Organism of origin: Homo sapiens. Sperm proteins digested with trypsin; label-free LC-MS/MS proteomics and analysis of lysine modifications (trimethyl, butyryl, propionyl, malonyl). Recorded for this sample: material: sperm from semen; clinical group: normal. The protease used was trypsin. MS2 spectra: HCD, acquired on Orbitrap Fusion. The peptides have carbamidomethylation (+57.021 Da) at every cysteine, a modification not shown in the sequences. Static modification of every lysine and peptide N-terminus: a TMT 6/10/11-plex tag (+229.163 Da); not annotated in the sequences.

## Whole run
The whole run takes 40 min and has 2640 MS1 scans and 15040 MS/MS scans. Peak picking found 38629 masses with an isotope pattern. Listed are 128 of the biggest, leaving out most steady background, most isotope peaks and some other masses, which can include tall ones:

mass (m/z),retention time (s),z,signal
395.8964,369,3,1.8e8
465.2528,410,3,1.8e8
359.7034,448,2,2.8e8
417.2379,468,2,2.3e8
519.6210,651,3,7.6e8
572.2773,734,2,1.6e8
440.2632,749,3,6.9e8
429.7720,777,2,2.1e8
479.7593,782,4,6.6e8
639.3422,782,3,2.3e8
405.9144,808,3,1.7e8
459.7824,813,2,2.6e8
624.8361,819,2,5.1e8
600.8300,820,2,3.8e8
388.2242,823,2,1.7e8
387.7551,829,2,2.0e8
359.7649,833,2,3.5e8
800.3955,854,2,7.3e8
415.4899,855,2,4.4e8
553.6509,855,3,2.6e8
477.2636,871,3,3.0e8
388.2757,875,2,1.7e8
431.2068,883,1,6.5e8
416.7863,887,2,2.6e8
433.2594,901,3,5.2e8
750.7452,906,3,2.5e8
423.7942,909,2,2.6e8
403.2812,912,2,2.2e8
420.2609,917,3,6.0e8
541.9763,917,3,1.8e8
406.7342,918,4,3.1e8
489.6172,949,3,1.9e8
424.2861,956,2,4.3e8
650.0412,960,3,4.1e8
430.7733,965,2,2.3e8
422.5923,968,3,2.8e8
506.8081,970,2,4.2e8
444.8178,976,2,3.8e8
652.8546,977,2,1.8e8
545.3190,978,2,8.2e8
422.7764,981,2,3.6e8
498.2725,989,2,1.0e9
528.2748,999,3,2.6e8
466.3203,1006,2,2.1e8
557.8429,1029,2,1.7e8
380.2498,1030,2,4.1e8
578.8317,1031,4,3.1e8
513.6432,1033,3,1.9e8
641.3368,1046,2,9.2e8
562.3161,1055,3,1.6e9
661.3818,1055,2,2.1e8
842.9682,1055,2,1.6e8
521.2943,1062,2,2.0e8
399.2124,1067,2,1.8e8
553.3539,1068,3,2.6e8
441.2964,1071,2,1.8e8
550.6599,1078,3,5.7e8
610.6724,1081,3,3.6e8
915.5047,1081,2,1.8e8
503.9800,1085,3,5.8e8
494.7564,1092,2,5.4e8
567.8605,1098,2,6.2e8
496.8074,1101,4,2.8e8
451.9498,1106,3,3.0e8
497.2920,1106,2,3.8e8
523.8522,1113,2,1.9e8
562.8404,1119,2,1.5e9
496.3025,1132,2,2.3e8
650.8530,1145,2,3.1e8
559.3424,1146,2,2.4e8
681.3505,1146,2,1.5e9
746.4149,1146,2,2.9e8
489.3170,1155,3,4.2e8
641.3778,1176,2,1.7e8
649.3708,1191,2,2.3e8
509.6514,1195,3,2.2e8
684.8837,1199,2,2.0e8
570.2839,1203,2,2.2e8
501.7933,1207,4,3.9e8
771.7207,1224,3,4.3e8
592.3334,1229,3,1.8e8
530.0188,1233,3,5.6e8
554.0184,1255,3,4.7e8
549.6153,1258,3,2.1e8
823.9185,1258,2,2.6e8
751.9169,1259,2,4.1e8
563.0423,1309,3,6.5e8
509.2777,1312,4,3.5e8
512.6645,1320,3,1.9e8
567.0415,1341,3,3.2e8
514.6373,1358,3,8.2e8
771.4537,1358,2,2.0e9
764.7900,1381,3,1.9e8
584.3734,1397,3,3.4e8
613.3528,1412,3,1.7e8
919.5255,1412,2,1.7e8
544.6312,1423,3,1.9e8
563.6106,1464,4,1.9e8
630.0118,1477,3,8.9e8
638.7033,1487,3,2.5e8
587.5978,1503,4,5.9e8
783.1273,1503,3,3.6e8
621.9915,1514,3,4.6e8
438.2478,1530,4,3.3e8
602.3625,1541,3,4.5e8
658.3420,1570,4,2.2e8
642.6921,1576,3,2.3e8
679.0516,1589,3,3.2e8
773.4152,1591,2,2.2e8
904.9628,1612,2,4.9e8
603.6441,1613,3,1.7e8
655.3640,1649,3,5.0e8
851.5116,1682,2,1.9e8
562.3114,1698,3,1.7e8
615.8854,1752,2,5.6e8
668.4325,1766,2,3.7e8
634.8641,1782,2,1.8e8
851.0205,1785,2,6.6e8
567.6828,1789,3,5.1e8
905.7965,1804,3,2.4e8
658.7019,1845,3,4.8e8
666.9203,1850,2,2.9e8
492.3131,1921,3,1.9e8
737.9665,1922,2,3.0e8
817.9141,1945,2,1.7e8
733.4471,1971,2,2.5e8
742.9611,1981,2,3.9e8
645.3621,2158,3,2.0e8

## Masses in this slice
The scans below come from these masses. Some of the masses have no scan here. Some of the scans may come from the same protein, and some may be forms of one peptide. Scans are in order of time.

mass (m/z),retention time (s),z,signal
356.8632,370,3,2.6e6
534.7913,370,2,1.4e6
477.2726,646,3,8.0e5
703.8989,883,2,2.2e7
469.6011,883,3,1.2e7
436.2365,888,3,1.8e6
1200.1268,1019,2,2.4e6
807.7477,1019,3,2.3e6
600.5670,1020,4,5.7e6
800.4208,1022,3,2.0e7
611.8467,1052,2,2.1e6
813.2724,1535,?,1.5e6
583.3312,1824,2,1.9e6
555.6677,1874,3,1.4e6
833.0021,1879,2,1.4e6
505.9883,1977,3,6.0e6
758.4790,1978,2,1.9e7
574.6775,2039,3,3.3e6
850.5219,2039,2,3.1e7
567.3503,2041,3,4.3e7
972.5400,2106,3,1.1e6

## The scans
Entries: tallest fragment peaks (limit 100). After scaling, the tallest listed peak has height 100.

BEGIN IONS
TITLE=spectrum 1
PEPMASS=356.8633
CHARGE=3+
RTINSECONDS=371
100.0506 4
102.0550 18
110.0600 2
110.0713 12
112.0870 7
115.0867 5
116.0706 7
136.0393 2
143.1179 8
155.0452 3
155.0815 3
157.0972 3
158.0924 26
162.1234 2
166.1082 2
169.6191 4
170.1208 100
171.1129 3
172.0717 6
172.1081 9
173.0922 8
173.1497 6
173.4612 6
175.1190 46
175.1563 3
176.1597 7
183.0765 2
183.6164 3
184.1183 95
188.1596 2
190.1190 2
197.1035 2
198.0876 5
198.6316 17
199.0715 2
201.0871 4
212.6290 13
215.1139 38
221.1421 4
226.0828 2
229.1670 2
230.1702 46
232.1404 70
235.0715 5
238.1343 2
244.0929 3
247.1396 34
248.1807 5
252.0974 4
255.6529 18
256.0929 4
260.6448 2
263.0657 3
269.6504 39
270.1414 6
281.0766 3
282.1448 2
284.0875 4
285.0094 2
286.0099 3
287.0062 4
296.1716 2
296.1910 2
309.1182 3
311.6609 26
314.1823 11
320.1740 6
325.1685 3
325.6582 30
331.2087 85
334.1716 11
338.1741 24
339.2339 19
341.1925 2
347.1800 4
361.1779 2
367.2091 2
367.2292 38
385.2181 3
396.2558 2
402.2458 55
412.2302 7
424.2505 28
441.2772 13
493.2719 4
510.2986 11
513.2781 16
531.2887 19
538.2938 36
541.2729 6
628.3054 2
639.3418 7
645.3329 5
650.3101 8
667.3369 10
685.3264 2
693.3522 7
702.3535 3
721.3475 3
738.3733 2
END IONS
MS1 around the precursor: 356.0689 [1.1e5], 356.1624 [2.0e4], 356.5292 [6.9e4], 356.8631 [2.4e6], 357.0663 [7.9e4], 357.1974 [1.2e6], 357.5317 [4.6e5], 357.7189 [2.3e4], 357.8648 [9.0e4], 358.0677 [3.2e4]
Assigned peaks: 175.1190 y1 +R, 232.1404 y2 +G, 331.2087 y3 +V, 166.1082 y3++, 402.2458 y4 +A, 531.2887 y5 +E, 645.3329 y6 +N, 702.3535 y7 +G, 367.2292 b1 +H, 184.1183 b1++, 424.2505 b2 +G, 212.6290 b2++, 538.2938 b3 +N, 269.6504 b3++, 667.3369 b4 +E, 334.1716 b4++, 738.3733 b5 +A, 158.0924 y1-NH3, 215.1139 y2-NH3, 314.1823 y3-NH3, 385.2181 y4-NH3, 513.2781 y5-H2O, 628.3054 y6-NH3, 685.3264 y7-NH3, 260.6448 b3-H2O++, 650.3101 b4-NH3, 325.1685 b4-H2O++, 325.6582 b4-NH3++, 721.3475 b5-NH3, 361.1779 b5-NH3++, 339.2339 a1, 396.2558 a2, 510.2986 a3, 639.3418 a4, 143.1179 int AV-CO, 157.0972 int VG, 171.1129 int AV, 172.0717 int GN, 173.0922 int EA-CO, 183.0765 int EA-H2O, 201.0871 int EA, 226.0828 int NE-H2O, 244.0929 int NE, 102.0550 imm E, 110.0713 imm H, 112.0870 imm R-NH3, 230.1702 tag ion
Candidate: HGNEAVGR (prob. 99%)
From: Carboxypeptidase E (CPE, P16870)

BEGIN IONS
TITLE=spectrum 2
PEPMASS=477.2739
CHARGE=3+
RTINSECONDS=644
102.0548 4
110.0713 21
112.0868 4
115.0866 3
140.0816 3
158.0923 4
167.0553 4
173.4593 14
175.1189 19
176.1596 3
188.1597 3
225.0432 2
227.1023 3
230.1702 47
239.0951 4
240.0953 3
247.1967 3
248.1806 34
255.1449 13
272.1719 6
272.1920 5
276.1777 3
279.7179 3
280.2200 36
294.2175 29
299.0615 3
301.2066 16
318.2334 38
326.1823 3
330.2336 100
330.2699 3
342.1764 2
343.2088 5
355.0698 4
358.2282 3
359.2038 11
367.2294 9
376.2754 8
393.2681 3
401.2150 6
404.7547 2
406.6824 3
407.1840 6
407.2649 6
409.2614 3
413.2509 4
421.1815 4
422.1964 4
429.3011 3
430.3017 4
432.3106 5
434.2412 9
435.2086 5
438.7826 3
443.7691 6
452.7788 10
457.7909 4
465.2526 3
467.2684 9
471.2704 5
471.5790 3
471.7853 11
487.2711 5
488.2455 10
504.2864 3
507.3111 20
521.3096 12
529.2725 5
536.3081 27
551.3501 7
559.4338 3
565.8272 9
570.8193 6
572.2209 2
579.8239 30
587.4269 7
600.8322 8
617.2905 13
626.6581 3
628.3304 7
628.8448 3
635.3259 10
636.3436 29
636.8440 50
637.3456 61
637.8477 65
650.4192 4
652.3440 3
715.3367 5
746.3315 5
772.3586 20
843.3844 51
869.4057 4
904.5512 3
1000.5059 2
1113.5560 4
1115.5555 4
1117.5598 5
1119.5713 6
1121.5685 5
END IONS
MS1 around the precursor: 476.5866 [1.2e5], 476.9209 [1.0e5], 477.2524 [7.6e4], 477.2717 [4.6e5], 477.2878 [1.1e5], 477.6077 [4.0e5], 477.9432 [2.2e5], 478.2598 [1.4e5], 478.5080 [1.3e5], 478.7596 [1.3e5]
Assigned peaks: 175.1189 y1 +R, 272.1719 y2 +P, 359.2038 y3 +S, 488.2455 y4 +E, 617.2905 y5 +E, 746.3315 y6 +E, 843.3844 y7 +P, 422.1964 y7++, 587.4269 b1 +K, 294.2175 b1++, 407.2649 b3++ +PE, 471.7853 b4++ +E, 536.3081 b5++ +E, 579.8239 b6++ +S, 158.0923 y1-NH3, 255.1449 y2-NH3, 342.1764 y3-NH3, 570.8193 b6-H2O++, 559.4338 a1, 471.2704 parent-H2O+++, 572.2209 int PEEES, 102.0548 imm E, 112.0868 imm R-NH3, 230.1702 tag ion
Candidate: KPEEESPR (prob. 99%)
From: Nuclear autoantigenic sperm protein (NASP, P49321)

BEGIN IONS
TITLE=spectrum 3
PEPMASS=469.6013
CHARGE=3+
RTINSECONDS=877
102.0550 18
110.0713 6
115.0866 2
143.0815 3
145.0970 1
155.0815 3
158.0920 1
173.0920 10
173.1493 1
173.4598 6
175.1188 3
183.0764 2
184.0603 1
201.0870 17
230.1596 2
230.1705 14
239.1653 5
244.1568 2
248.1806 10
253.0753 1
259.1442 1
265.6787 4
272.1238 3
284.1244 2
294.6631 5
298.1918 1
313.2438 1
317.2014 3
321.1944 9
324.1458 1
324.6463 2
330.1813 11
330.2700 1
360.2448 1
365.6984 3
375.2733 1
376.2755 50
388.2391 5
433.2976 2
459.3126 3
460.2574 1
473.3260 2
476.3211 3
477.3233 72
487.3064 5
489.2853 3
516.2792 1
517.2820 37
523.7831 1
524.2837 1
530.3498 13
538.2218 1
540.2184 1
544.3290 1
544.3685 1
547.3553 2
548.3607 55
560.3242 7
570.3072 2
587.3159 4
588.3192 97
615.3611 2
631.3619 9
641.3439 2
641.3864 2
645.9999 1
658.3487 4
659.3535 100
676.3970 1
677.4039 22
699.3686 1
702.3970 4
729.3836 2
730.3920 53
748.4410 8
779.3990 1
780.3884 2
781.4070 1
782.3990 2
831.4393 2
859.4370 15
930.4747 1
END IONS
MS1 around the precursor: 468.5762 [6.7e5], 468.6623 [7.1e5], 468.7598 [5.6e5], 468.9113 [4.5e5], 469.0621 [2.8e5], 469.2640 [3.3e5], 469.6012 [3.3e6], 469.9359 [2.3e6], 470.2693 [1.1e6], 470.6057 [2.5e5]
Assigned peaks: 376.2755 y1 +K, 477.3233 y2 +T, 239.1653 y2++, 548.3607 y3 +A, 677.4039 y4 +E, 748.4410 y5 +A, 317.2014 b1 +S, 388.2391 b2 +A, 517.2820 b3 +E, 588.3192 b4 +A, 659.3535 b5 +A, 730.3920 b6 +A, 859.4370 b7 +E, 930.4747 b8 +A, 459.3126 y2-H2O, 230.1596 y2-H2O++, 530.3498 y3-H2O, 265.6787 y3-H2O++, 570.3072 b4-H2O, 641.3439 b5-H2O, 360.2448 a2, 489.2853 a3, 560.3242 a4, 631.3619 a5, 702.3970 a6, 831.4393 a7, 115.0866 int AA-CO, 143.0815 int AA, 145.0970 int AT-CO, 155.0815 int AT-H2O, 173.0920 int AT, 183.0764 int AE-H2O, 201.0870 int AE, 272.1238 int AEA, 102.0550 imm E, 230.1705 tag ion
Candidate: SAEAAAEATK (prob. 99%)
From: Triokinase/FMN cyclase (TKFC, Q3LXA3)

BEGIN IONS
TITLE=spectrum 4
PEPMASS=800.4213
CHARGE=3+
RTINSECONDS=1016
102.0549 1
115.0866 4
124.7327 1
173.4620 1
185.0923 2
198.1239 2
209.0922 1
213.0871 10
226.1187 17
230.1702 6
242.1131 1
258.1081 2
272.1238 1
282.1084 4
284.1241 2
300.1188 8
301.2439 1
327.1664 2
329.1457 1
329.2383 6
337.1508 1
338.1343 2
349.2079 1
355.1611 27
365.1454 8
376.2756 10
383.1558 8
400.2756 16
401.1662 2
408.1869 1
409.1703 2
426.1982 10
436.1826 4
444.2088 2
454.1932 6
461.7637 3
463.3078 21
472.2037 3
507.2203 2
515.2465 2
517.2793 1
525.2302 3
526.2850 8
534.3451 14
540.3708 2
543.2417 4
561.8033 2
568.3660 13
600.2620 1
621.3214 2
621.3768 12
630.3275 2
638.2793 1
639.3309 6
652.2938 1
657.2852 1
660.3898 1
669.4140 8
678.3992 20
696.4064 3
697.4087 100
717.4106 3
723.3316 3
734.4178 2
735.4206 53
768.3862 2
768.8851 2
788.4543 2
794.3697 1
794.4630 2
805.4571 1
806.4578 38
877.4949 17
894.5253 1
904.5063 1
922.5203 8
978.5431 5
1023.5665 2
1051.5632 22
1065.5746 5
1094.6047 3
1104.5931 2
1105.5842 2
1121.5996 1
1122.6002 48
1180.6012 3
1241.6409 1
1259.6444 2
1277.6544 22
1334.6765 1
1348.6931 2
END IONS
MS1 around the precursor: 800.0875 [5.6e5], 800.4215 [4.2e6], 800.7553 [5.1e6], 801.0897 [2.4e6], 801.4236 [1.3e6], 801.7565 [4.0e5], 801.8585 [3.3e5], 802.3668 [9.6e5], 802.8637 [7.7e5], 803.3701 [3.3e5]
Assigned peaks: 376.2756 y1 +K, 463.3078 y2 +S, 534.3451 y3 +A, 621.3768 y4 +S, 678.3992 y5 +G, 735.4206 y6 +G, 806.4578 y7 +A, 877.4949 y8 +A, 978.5431 y9 +T, 1065.5746 y10 +S, 1180.6012 y11 +D, 1277.6544 y12 +P, 639.3309 y12++, 1348.6931 y13 +A, 329.2383 b1 +V, 400.2756 b2 +A, 568.3660 b4 +PA, 697.4087 b5 +E, 794.4630 b6 +P, 922.5203 b7 +Q, 1051.5632 b8 +E, 1122.6002 b9 +A, 1334.6765 b11 +PD, 660.3898 y5-H2O, 717.4106 y6-H2O, 788.4543 y7-H2O, 1259.6444 y12-H2O, 630.3275 y12-H2O++, 904.5063 b7-H2O, 1104.5931 b9-H2O, 301.2439 a1, 540.3708 a4, 669.4140 a5, 894.5253 a7, 1023.5665 a8, 1094.6047 a9, 185.0923 int PD-CO, 198.1239 int PQ-CO, 213.0871 int PD, 226.1187 int PQ, 258.1081 int QE, 282.1084 int PDS-H2O, 284.1241 int APD, 300.1188 int PDS, 329.1457 int QEA, 337.1508 int EPQ-H2O, 355.1611 int EPQ, 401.1662 int PDST, 426.1982 int AEPQ, 472.2037 int PDSTA, 543.2417 int PDSTAA, 638.2793 int PQEAPD, 652.2938 int PAEPQE, 102.0549 imm E, 230.1702 tag ion
Candidate: VAPAEPQEAPDSTAAGGSASK (prob. 99%)
From: Triokinase/FMN cyclase (TKFC, Q3LXA3)

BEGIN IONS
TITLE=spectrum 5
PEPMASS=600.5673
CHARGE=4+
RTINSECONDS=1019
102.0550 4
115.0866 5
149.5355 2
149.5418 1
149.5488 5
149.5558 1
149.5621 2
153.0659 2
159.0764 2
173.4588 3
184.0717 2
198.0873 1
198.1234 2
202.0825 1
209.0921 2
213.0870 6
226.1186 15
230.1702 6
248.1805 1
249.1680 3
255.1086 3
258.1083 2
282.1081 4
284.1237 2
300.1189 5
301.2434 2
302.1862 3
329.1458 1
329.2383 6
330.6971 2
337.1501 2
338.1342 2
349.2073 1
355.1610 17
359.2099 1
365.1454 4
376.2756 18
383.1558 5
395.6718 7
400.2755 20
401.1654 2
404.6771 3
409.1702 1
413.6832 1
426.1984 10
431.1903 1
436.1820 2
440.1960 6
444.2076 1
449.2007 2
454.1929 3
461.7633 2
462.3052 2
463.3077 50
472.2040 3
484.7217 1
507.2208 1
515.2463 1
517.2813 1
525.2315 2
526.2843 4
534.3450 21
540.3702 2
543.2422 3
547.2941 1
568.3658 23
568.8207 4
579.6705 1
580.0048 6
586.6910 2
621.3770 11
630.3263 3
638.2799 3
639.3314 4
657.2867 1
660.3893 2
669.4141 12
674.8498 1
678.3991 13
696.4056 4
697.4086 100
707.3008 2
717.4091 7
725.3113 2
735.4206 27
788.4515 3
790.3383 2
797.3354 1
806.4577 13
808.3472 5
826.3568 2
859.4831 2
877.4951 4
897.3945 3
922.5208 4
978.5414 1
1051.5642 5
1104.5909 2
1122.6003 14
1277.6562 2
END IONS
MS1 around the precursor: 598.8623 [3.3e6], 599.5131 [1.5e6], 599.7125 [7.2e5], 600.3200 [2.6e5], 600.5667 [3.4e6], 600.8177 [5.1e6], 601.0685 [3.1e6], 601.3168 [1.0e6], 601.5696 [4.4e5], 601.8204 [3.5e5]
Same neutral mass as scan 4, at another charge and at about the same time. The peaks in common include scan 4's y4, y5, y6, y7, y8, y9, y12 and y12++.
Assigned peaks: 376.2756 y1 +K, 463.3077 y2 +S, 534.3450 y3 +A, 621.3770 y4 +S, 678.3991 y5 +G, 735.4206 y6 +G, 806.4577 y7 +A, 877.4951 y8 +A, 978.5414 y9 +T, 1277.6562 y12 +PDS, 639.3314 y12++, 674.8498 y13++ +A, 329.2383 b1 +V, 400.2755 b2 +A, 568.3658 b4 +PA, 697.4086 b5 +E, 922.5208 b7 +PQ, 1051.5642 b8 +E, 1122.6003 b9 +A, 302.1862 y4-H2O++, 660.3893 y5-H2O, 330.6971 y5-H2O++, 717.4091 y6-H2O, 359.2099 y6-H2O++, 788.4515 y7-H2O, 859.4831 y8-H2O, 630.3263 y12-H2O++, 1104.5909 b9-H2O, 301.2434 a1, 540.3702 a4, 669.4141 a5, 159.0764 int SA, 184.0717 int GGS-H2O, 198.1234 int PQ-CO, 202.0825 int GGS, 213.0870 int PD, 226.1186 int PQ, 258.1083 int QE, 282.1081 int PDS-H2O, 284.1237 int APD, 300.1189 int PDS, 329.1458 int QEA, 337.1501 int EPQ-H2O, 355.1610 int EPQ, 401.1654 int PDST, 426.1984 int AEPQ, 472.2040 int PDSTA, 543.2422 int PDSTAA, 638.2799 int PQEAPD, 102.0550 imm E, 230.1702 tag ion
Candidate: VAPAEPQEAPDSTAAGGSASK (prob. 99%)
From: Triokinase/FMN cyclase (TKFC, Q3LXA3)

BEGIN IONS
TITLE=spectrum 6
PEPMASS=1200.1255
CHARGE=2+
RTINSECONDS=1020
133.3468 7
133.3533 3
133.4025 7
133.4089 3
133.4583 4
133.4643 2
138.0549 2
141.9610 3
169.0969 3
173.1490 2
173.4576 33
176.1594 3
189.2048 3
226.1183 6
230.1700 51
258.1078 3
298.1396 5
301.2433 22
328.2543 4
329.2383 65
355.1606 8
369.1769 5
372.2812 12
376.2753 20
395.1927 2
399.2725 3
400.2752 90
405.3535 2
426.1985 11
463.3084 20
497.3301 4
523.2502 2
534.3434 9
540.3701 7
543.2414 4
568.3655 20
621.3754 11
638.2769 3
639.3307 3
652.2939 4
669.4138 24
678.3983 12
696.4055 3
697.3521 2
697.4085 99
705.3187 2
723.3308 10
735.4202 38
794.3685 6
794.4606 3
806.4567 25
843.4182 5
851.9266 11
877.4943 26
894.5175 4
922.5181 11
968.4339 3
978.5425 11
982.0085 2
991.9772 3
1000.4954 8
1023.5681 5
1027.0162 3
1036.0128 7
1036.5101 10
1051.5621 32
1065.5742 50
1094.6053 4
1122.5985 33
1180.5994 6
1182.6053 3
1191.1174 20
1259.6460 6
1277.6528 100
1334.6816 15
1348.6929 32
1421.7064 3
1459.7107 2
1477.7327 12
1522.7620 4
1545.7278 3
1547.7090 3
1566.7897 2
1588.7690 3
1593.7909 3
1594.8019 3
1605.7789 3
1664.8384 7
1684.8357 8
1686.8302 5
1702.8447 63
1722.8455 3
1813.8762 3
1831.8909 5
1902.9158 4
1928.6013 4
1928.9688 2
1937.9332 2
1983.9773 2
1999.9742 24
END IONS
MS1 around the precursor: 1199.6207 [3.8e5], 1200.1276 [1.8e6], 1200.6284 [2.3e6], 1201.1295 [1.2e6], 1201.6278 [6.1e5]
Same neutral mass as scan 5, at another charge and at about the same time. The peaks in common include scan 5's y4, y5, y6, y7, y8, y9, y12 and y12++.
Assigned peaks: 376.2753 y1 +K, 463.3084 y2 +S, 534.3434 y3 +A, 621.3754 y4 +S, 678.3983 y5 +G, 735.4202 y6 +G, 806.4567 y7 +A, 877.4943 y8 +A, 978.5425 y9 +T, 1065.5742 y10 +S, 1180.5994 y11 +D, 1277.6528 y12 +P, 639.3307 y12++, 1348.6929 y13 +A, 1477.7327 y14 +E, 1605.7789 y15 +Q, 1702.8447 y16 +P, 851.9266 y16++, 1831.8909 y17 +E, 1902.9158 y18 +A, 1999.9742 y19 +P, 1000.4954 y19++, 1036.0128 y20++ +A, 329.2383 b1 +V, 400.2752 b2 +A, 497.3301 b3 +P, 568.3655 b4 +A, 697.4085 b5 +E, 794.4606 b6 +P, 922.5181 b7 +Q, 1051.5621 b8 +E, 1122.5985 b9 +A, 1334.6816 b11 +PD, 1421.7064 b12 +S, 1522.7620 b13 +T, 1593.7909 b14 +A, 1664.8384 b15 +A, 1259.6460 y12-H2O, 1459.7107 y14-H2O, 1588.7690 y15-NH3, 1684.8357 y16-H2O, 843.4182 y16-NH3++, 1813.8762 y17-H2O, 991.9772 y19-NH3++, 301.2433 a1, 372.2812 a2, 540.3701 a4, 669.4138 a5, 1023.5681 a8, 1094.6053 a9, 1191.1174 parent-H2O++, 169.0969 int AP, 226.1183 int PQ, 258.1078 int QE, 298.1396 int PAE, 355.1606 int EPQ, 369.1769 int APAE, 395.1927 int PAEP, 426.1985 int AEPQ, 523.2502 int PAEPQ, 543.2414 int PDSTAA, 638.2769 int PQEAPD, 652.2939 int PAEPQE, 230.1700 tag ion, 1036.5101 y20++ M+1, 1594.8019 b14 M+1
Candidate: VAPAEPQEAPDSTAAGGSASK (prob. 99%)
From: Triokinase/FMN cyclase (TKFC, Q3LXA3)

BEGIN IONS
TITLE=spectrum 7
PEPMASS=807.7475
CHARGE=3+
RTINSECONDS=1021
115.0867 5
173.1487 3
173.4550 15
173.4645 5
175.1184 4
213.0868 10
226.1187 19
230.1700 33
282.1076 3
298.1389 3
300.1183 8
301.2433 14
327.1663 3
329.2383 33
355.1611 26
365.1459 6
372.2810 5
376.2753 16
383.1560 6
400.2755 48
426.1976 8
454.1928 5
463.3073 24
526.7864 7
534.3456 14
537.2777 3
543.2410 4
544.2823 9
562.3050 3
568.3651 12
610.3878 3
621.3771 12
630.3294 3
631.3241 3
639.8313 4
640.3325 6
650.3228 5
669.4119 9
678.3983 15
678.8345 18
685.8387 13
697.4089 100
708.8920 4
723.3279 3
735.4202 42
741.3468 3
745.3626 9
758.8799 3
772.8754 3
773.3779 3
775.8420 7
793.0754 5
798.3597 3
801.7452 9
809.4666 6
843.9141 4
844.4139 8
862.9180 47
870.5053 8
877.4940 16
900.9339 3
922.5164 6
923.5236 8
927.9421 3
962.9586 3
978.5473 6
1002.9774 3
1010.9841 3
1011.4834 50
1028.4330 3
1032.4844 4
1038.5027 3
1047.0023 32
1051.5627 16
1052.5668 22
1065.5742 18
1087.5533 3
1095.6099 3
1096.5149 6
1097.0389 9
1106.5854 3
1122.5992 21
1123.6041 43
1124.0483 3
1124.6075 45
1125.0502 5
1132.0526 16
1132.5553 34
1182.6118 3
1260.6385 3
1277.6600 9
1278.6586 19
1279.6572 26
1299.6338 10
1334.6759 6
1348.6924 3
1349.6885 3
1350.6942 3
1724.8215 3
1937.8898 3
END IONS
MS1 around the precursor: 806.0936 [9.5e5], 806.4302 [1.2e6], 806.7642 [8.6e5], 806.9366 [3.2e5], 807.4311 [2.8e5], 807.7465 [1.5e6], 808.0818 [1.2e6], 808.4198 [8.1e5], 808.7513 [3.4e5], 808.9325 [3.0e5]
Assigned peaks: none made
Candidate: unidentified

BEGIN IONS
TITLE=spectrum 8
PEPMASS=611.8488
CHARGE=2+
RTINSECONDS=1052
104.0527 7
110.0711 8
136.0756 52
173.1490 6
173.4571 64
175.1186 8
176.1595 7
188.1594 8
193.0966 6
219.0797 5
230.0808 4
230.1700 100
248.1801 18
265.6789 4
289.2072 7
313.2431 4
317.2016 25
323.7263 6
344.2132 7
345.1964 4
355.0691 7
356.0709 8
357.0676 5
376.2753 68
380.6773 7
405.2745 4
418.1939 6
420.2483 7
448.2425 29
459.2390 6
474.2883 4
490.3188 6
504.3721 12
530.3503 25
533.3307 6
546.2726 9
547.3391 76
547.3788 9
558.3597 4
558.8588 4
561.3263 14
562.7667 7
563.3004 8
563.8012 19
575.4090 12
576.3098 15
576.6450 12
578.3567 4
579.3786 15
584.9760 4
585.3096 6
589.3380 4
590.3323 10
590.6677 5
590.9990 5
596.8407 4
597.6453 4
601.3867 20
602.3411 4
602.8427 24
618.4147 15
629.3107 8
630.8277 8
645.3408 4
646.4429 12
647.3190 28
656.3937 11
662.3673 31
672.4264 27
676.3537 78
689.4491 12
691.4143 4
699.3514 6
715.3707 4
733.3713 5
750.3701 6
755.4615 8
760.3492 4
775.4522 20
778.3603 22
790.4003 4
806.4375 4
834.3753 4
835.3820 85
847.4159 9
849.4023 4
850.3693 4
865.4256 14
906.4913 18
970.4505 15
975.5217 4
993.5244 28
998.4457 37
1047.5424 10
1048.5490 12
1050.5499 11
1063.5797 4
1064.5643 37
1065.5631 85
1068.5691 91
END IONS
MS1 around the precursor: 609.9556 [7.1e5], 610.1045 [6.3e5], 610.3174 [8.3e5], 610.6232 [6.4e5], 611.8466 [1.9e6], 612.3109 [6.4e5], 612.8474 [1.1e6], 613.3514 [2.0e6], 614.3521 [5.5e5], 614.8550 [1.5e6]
Assigned peaks: 376.2753 y1 +K, 490.3188 y2 +N, 547.3391 y3 +G, 662.3673 y4 +D, 775.4522 y5 +I, 906.4913 y6 +M, 317.2016 b1 +S, 448.2425 b2 +M, 561.3263 b3 +I, 676.3537 b4 +D, 733.3713 b5 +G, 847.4159 b6 +N, 645.3408 y4-NH3, 715.3707 b5-H2O, 289.2072 a1, 420.2483 a2, 533.3307 a3, 602.8427 parent-H2O++, 104.0527 imm M, 230.1700 tag ion
Candidate: SMIDGNK (prob. 99%)
From: Isoform 3 of Voltage-dependent calcium channel subunit alpha-2/delta-2 (CACNA2D2, Q9NY47-3) (or a close relative)

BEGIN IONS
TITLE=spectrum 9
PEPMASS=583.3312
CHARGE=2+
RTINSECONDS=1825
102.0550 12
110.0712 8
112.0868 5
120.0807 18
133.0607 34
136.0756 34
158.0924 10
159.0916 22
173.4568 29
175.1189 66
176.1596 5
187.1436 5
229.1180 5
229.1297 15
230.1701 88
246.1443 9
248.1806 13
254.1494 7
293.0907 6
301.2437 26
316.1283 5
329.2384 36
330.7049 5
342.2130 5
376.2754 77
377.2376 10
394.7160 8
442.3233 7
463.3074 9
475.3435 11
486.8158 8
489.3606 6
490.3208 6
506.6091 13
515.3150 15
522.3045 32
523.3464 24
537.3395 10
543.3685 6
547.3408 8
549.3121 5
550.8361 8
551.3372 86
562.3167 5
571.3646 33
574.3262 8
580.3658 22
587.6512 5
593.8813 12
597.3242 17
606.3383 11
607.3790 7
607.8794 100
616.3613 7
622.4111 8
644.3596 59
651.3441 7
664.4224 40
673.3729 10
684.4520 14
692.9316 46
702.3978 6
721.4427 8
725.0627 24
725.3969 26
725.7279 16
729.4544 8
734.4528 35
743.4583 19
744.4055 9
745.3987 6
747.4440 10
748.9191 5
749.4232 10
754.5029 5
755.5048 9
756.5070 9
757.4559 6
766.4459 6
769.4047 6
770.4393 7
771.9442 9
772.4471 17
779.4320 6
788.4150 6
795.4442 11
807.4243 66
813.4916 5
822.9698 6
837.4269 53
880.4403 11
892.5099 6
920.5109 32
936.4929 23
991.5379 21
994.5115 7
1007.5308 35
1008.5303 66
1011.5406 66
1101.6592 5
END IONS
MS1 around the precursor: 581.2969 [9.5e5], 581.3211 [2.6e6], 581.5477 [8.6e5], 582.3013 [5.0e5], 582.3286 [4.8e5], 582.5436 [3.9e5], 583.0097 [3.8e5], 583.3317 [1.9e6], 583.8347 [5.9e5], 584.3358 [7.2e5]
Assigned peaks: 175.1189 y1 +R, 522.3045 y4 +YLA, 651.3441 y5 +E, 837.4269 y6 +W, 329.2384 b1 +V, 515.3150 b2 +W, 644.3596 b3 +E, 807.4243 b4 +Y, 920.5109 b5 +L, 991.5379 b6 +A, 158.0924 y1-NH3, 229.1297 y2-NH3, 342.2130 y3-NH3, 301.2437 a1, 616.3613 a3, 779.4320 a4, 892.5099 a5, 574.3262 parent-H2O++, 102.0550 imm E, 112.0868 imm R-NH3, 136.0756 imm Y, 159.0916 imm W, 230.1701 tag ion
Candidate: VWEYLAR (prob. 99%)
From: Cilia- and flagella-associated protein 251 (CFAP251, Q8TBY9)
Probable second peptide in the scan: FYGPEGPYGVFAGR, charge 3, m/z 582.63; its peaks: 549.3121 y5, 597.3242 b3, 606.3383 y6, 880.4403 b6

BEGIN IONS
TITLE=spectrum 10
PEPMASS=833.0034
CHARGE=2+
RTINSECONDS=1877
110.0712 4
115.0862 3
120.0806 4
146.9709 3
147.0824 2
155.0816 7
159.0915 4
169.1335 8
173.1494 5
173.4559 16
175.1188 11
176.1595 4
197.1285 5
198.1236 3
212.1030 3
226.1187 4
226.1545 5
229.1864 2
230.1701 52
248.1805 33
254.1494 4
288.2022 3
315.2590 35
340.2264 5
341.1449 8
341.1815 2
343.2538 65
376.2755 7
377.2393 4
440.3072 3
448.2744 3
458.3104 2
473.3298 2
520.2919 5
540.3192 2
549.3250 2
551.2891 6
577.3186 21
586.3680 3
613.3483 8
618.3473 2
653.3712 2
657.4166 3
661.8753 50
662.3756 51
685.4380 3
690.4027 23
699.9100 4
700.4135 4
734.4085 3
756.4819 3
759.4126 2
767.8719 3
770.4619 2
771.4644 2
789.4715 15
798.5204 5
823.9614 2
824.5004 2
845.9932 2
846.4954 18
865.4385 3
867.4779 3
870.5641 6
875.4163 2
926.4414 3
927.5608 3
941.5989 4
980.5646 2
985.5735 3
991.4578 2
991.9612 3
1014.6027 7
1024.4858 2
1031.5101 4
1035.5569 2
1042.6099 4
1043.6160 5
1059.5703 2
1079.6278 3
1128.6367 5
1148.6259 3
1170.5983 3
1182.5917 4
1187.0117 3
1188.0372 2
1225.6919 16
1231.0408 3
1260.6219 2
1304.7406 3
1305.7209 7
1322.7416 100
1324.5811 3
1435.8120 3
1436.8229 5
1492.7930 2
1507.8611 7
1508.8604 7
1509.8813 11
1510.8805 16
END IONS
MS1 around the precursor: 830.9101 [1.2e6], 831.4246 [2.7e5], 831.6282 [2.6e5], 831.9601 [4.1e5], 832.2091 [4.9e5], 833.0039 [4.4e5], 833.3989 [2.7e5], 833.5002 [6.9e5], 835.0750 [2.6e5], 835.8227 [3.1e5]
Assigned peaks: 175.1188 y1 +R, 288.2022 y2 +L, 458.3104 y4 +AV, 586.3680 y5 +Q, 685.4380 y6 +V, 798.5204 y7 +L, 927.5608 y8 +E, 1014.6027 y9 +S, 1128.6367 y10 +N, 1225.6919 y11 +P, 613.3483 y11++, 1322.7416 y12 +P, 661.8753 y12++, 343.2538 b1 +L, 440.3072 b2 +P, 867.4779 b6, 980.5646 b7 +L, 1079.6278 b8 +V, 1304.7406 y12-H2O, 1305.7209 y12-NH3, 315.2590 a1, 212.1030 int PN, 230.1701 tag ion, 662.3756 y12++ M+1
Candidate: LPPNSELVQAVLR (prob. 90%)
From: Left-right determination factor 1 (LEFTY1, O75610) (or a close relative)

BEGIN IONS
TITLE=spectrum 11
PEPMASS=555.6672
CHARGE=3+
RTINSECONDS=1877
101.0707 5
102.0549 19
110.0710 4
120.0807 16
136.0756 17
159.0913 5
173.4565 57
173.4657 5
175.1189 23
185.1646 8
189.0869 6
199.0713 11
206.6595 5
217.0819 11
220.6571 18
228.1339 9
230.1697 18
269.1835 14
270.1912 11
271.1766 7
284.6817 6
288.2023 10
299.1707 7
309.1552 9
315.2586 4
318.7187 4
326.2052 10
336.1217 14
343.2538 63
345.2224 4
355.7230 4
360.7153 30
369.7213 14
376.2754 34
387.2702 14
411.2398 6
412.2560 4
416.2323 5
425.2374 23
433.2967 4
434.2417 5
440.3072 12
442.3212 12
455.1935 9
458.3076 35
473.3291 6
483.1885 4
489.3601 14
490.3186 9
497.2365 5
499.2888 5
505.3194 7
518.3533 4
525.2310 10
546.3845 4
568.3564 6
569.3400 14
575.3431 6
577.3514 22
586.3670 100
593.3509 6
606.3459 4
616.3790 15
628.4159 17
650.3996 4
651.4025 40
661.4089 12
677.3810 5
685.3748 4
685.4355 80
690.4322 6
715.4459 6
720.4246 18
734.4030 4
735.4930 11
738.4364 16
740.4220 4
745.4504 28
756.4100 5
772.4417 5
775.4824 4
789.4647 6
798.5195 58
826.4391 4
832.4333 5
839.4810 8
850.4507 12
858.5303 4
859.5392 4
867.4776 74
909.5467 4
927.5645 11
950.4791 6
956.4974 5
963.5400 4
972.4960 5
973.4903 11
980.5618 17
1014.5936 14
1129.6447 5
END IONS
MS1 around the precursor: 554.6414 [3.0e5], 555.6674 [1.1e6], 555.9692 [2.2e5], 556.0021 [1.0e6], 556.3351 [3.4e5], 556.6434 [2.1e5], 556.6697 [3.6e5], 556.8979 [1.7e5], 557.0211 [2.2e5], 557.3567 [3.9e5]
The same neutral mass as scan 10, in a different charge state and at about the same time. The peaks in common include that scan's y1, y2, y4, y5, y6, y7, y8 and y9.
Assigned peaks: 175.1189 y1 +R, 288.2023 y2 +L, 387.2702 y3 +V, 458.3076 y4 +A, 586.3670 y5 +Q, 685.4355 y6 +V, 798.5195 y7 +L, 927.5645 y8 +E, 1014.5936 y9 +S, 343.2538 b1 +L, 440.3072 b2 +P, 651.4025 b4 +PN, 738.4364 b5 +S, 867.4776 b6 +E, 980.5618 b7 +L, 270.1912 y2-H2O, 271.1766 y2-NH3, 569.3400 y5-NH3, 909.5467 y8-H2O, 499.2888 y9-NH3++, 720.4246 b5-H2O, 850.4507 b6-NH3, 963.5400 b7-NH3, 315.2586 a1, 839.4810 a6, 189.0869 int SE-CO, 199.0713 int SE-H2O, 217.0819 int SE, 228.1339 int VQ, 299.1707 int VQA, 309.1552 int PPN, 412.2560 int LVQA, 525.2310 int PPNSE, 101.0707 imm Q, 102.0549 imm E, 230.1697 tag ion
Candidate: LPPNSELVQAVLR (prob. 99%)
From: Left-right determination factor 1 (LEFTY1, O75610) (or a close relative)

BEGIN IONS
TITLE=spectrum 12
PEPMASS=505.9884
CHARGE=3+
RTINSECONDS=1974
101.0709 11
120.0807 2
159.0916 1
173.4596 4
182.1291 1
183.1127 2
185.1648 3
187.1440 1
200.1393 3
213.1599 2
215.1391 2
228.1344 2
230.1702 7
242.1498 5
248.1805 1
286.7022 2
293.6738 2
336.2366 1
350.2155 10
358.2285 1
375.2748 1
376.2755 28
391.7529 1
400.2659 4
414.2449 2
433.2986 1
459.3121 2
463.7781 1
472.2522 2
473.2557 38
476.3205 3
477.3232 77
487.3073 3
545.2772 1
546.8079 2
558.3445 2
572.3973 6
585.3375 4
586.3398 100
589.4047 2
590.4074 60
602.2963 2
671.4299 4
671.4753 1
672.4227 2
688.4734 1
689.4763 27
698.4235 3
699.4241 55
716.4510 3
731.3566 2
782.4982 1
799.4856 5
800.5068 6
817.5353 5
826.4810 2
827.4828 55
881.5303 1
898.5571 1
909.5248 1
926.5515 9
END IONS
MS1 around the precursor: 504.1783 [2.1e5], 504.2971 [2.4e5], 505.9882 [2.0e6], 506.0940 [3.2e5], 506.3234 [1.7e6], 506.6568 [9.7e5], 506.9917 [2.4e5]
Assigned peaks: 376.2755 y1 +K, 477.3232 y2 +T, 590.4074 y3 +L, 689.4763 y4 +V, 817.5353 y5 +Q, 358.2285 b2 +GA, 473.2557 b3 +D, 586.3398 b4 +L, 699.4241 b5 +L, 827.4828 b6 +Q, 926.5515 b7 +V, 459.3121 y2-H2O, 572.3973 y3-H2O, 286.7022 y3-H2O++, 336.2366 y4-H2O++, 800.5068 y5-NH3, 400.2659 y5-H2O++, 909.5248 b7-NH3, 558.3445 a4, 671.4299 a5, 799.4856 a6, 898.5571 a7, 185.1648 int VL-CO, 187.1440 int LT-CO, 200.1393 int QV-CO, 213.1599 int VL, 215.1391 int LT, 228.1344 int QV, 242.1498 int LQ, 101.0709 imm Q, 230.1702 tag ion
Candidate: GADLLQVLTK (prob. 99%)
From: Triokinase/FMN cyclase (TKFC, Q3LXA3)

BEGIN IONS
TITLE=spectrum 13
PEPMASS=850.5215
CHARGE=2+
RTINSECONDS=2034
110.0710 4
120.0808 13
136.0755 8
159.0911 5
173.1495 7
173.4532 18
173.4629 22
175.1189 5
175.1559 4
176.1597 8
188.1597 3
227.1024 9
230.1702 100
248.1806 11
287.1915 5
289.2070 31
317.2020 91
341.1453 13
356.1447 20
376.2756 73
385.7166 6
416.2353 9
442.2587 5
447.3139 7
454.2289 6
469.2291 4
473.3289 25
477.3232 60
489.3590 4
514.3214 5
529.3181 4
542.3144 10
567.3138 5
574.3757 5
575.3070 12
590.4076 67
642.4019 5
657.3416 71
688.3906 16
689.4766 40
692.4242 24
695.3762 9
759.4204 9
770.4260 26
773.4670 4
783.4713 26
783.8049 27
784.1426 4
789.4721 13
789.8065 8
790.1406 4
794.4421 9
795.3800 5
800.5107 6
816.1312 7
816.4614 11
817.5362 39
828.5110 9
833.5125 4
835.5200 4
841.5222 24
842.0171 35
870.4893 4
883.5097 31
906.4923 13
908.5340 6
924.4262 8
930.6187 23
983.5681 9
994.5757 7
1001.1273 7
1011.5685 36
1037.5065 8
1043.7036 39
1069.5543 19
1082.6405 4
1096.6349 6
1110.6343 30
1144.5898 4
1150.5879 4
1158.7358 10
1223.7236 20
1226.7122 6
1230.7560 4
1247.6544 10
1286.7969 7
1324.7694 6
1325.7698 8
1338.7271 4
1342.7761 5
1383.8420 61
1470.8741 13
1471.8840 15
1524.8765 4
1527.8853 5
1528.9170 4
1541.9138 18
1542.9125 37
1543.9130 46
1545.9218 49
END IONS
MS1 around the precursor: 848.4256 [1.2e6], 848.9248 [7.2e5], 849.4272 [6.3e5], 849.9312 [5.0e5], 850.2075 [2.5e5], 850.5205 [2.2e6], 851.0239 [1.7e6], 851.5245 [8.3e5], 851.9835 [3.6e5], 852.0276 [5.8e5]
Relative to scan 12, the neutral mass is about 184.09 Da heavier. The peaks in common include that scan's y1, y2, y3, y4 and y5. Shifted by that mass: scan 12's b2 to 542.3144 (b4 here), b3 to 657.3416 (b5 here), b4 to 770.4260 (b6 here), b5 to 883.5097 (b7 here), b6 to 1011.5685 (b8 here).
Assigned peaks: 376.2756 y1 +K, 477.3232 y2 +T, 590.4076 y3 +L, 689.4766 y4 +V, 817.5362 y5 +Q, 930.6187 y6 +L, 1043.7036 y7 +L, 1158.7358 y8 +D, 1286.7969 y10 +GA, 1383.8420 y11 +P, 692.4242 y11++, 317.2020 b1 +S, 542.3144 b4 +PGA, 657.3416 b5 +D, 770.4260 b6 +L, 883.5097 b7 +L, 1011.5685 b8 +Q, 1110.6343 b9 +V, 1223.7236 b10 +L, 1324.7694 b11 +T, 800.5107 y5-NH3, 289.2070 a1, 514.3214 a4, 983.5681 a8, 1082.6405 a9, 841.5222 parent-H2O++, 842.0171 parent-NH3++, 341.1453 int PGAD, 454.2289 int PGADL, 567.3138 int PGADLL, 230.1702 tag ion, 1325.7698 b11 M+1
Candidate: SPGADLLQVLTK (prob. 99%)
From: Triokinase/FMN cyclase (TKFC, Q3LXA3)

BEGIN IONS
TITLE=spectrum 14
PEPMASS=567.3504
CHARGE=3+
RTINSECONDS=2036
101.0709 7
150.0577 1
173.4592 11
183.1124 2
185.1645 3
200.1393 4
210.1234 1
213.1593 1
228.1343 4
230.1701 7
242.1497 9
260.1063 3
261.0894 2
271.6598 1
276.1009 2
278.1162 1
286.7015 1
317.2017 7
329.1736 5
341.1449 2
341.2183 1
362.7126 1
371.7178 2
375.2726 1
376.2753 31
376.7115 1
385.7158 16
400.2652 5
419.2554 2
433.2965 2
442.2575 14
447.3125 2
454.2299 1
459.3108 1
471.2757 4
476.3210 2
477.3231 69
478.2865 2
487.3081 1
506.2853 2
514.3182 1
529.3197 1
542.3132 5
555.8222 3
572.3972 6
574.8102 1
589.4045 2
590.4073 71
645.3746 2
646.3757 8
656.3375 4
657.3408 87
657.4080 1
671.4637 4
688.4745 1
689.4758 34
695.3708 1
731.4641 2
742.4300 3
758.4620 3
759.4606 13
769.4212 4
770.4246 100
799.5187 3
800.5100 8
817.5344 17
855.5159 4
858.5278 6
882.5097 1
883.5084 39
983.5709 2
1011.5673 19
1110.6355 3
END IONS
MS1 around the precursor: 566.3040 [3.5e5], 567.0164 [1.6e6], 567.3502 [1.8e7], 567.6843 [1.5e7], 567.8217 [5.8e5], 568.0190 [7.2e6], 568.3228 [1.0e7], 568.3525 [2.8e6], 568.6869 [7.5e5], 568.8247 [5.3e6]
Same neutral mass as scan 13, in a different charge state and at about the same time. Recurring here: that scan's b7, b8, b9, y1, y2, y3, y4 and y5.
Assigned peaks: 376.2753 y1 +K, 477.3231 y2 +T, 590.4073 y3 +L, 689.4758 y4 +V, 817.5344 y5 +Q, 317.2017 b1 +S, 471.2757 b3 +PG, 542.3132 b4 +A, 657.3408 b5 +D, 770.4246 b6 +L, 883.5084 b7 +L, 1011.5673 b8 +Q, 1110.6355 b9 +V, 459.3108 y2-H2O, 572.3972 y3-H2O, 286.7015 y3-H2O++, 671.4637 y4-H2O, 799.5187 y5-H2O, 800.5100 y5-NH3, 400.2652 y5-H2O++, 514.3182 a4, 742.4300 a6, 855.5159 a7, 983.5709 a8, 185.1645 int VL-CO, 200.1393 int QV-CO, 213.1593 int VL, 228.1343 int QV, 242.1497 int LQ, 341.1449 int PGAD, 341.2183 int LQV, 454.2299 int PGADL, 101.0709 imm Q, 230.1701 tag ion
Candidate: SPGADLLQVLTK (prob. 99%)
From: Triokinase/FMN cyclase (TKFC, Q3LXA3)

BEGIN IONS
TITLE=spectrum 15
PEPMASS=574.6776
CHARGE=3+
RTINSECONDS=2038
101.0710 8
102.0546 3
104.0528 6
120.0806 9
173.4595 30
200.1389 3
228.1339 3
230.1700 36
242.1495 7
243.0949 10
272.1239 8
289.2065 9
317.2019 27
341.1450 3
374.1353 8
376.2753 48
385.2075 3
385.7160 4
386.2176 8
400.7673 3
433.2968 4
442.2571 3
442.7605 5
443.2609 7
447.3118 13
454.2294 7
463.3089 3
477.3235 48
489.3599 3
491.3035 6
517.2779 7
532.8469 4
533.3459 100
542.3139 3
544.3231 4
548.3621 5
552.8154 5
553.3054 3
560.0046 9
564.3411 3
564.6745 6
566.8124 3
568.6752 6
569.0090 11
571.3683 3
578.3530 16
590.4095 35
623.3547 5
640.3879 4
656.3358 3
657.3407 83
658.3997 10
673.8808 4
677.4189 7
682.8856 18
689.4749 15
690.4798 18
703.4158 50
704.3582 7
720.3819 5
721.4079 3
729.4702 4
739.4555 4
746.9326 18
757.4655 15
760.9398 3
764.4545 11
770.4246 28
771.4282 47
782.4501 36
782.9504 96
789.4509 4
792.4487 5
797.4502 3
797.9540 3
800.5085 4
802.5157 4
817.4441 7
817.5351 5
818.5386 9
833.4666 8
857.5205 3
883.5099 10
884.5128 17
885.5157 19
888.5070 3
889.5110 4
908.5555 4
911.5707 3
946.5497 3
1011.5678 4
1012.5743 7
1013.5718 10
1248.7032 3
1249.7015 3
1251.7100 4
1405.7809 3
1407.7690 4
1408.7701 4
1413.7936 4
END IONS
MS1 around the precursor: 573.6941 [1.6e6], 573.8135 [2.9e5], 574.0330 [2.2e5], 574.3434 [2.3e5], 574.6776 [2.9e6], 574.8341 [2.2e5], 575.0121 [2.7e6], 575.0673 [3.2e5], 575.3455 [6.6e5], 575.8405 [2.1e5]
Assigned peaks: none made
Candidate: no confident match

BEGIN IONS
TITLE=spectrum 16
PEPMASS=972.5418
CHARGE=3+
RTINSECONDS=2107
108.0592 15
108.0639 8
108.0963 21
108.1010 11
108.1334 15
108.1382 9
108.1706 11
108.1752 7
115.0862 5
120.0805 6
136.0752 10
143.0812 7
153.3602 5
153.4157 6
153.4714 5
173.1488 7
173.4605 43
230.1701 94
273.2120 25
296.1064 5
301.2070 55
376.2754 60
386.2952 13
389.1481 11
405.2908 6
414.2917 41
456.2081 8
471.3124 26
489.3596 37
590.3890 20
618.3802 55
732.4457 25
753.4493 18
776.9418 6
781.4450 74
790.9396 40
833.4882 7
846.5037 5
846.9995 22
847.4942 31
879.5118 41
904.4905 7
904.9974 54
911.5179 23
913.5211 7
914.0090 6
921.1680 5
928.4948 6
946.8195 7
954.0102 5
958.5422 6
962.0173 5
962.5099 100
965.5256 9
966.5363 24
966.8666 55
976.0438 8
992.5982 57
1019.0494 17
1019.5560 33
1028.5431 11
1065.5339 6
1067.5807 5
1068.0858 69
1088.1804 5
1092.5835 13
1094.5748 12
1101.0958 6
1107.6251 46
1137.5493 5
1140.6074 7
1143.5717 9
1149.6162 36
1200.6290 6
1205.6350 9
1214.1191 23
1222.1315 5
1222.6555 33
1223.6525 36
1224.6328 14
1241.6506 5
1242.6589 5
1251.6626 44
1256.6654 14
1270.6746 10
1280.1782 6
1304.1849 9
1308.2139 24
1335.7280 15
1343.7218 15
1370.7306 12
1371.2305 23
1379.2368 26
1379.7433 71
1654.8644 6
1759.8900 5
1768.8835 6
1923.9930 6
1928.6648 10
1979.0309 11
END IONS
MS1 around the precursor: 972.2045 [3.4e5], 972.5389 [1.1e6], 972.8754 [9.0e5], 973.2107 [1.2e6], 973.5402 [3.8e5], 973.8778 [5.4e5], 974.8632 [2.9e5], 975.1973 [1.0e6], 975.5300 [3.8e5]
Assigned peaks: 376.2754 y1 +K, 489.3596 y2 +I, 732.4457 y4 +NE, 879.5118 y5 +F, 992.5982 y6 +I, 1107.6251 y7 +D, 1222.6555 y8 +D, 1335.7280 y9 +I, 846.9995 y10++ +K, 911.5179 y11++ +E, 976.0438 y12++ +E, 1019.5560 y13++ +S, 1068.0858 y14++ +P, 1251.6626 y17++ +GFY, 1308.2139 y18++ +I, 301.2070 b1 +A, 414.2917 b2 +I, 471.3124 b3 +G, 618.3802 b4 +F, 781.4450 b5 +Y, 965.5256 b7 +PS, 1094.5748 b8 +E, 790.9396 b10++ +EK, 904.9974 b12++ +ID, 1923.9930 b13 +D, 962.5099 b13++, 1019.0494 b14++ +I, 1092.5835 b15++ +F, 1149.6162 b16++ +N, 1214.1191 b17++ +E, 1270.6746 b18++ +I, 1205.6350 y8-NH3, 1242.6589 y17-H2O++, 1140.6074 b16-H2O++, 273.2120 a1, 386.2952 a2, 590.3890 a4, 753.4493 a5, 966.5363 parent-H2O+++, 966.8666 parent-NH3+++, 913.5211 int PSEEKI, 120.0805 imm F, 136.0752 imm Y, 230.1701 tag ion, 847.4942 y10++ M+1, 1223.6525 y8 M+1
Candidate: AIGFYPSEEKIDDIFNEIK (prob. 99%)
From: Cilia- and flagella-associated protein 251 (CFAP251, Q8TBY9)

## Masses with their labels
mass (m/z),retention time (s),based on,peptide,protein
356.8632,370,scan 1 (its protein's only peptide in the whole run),HGNEAVGR,CPE (rests on one peptide)
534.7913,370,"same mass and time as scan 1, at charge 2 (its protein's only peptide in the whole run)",HGNEAVGR,CPE (rests on one peptide)
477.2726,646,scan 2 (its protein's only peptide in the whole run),KPEEESPR,NASP (rests on one peptide)
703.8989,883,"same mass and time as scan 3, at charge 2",SAEAAAEATK,TKFC
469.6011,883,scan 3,SAEAAAEATK,TKFC
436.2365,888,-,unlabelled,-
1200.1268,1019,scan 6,VAPAEPQEAPDSTAAGGSASK,TKFC
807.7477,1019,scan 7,unlabelled,-
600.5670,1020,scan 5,VAPAEPQEAPDSTAAGGSASK,TKFC
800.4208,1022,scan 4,VAPAEPQEAPDSTAAGGSASK,TKFC
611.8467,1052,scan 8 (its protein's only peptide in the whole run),SMIDGNK,CACNA2D2 (or a close relative) (rests on one peptide)
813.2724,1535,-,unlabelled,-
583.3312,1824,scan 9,VWEYLAR,CFAP251
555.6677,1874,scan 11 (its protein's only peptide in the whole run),LPPNSELVQAVLR,LEFTY1 (or a close relative) (rests on one peptide)
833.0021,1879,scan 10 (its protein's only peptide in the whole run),LPPNSELVQAVLR,LEFTY1 (or a close relative) (rests on one peptide)
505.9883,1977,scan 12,GADLLQVLTK,TKFC
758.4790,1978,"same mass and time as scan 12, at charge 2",GADLLQVLTK,TKFC
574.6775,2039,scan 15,unlabelled,-
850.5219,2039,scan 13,SPGADLLQVLTK,TKFC
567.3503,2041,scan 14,SPGADLLQVLTK,TKFC
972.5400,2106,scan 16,AIGFYPSEEKIDDIFNEIK,CFAP251

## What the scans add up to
- Scans 3, 4, 5, 6, 12, 13 and 14: 4 peptides of Triokinase/FMN cyclase (TKFC, Q3LXA3). These scans cover residues 352-372, 511-522 and 526-535 of its 575 residues.
- Scans 9 and 16: 2 peptides of Cilia- and flagella-associated protein 251 (CFAP251, Q8TBY9). These scans cover residues 730-736 and 993-1011 of its 1149 residues.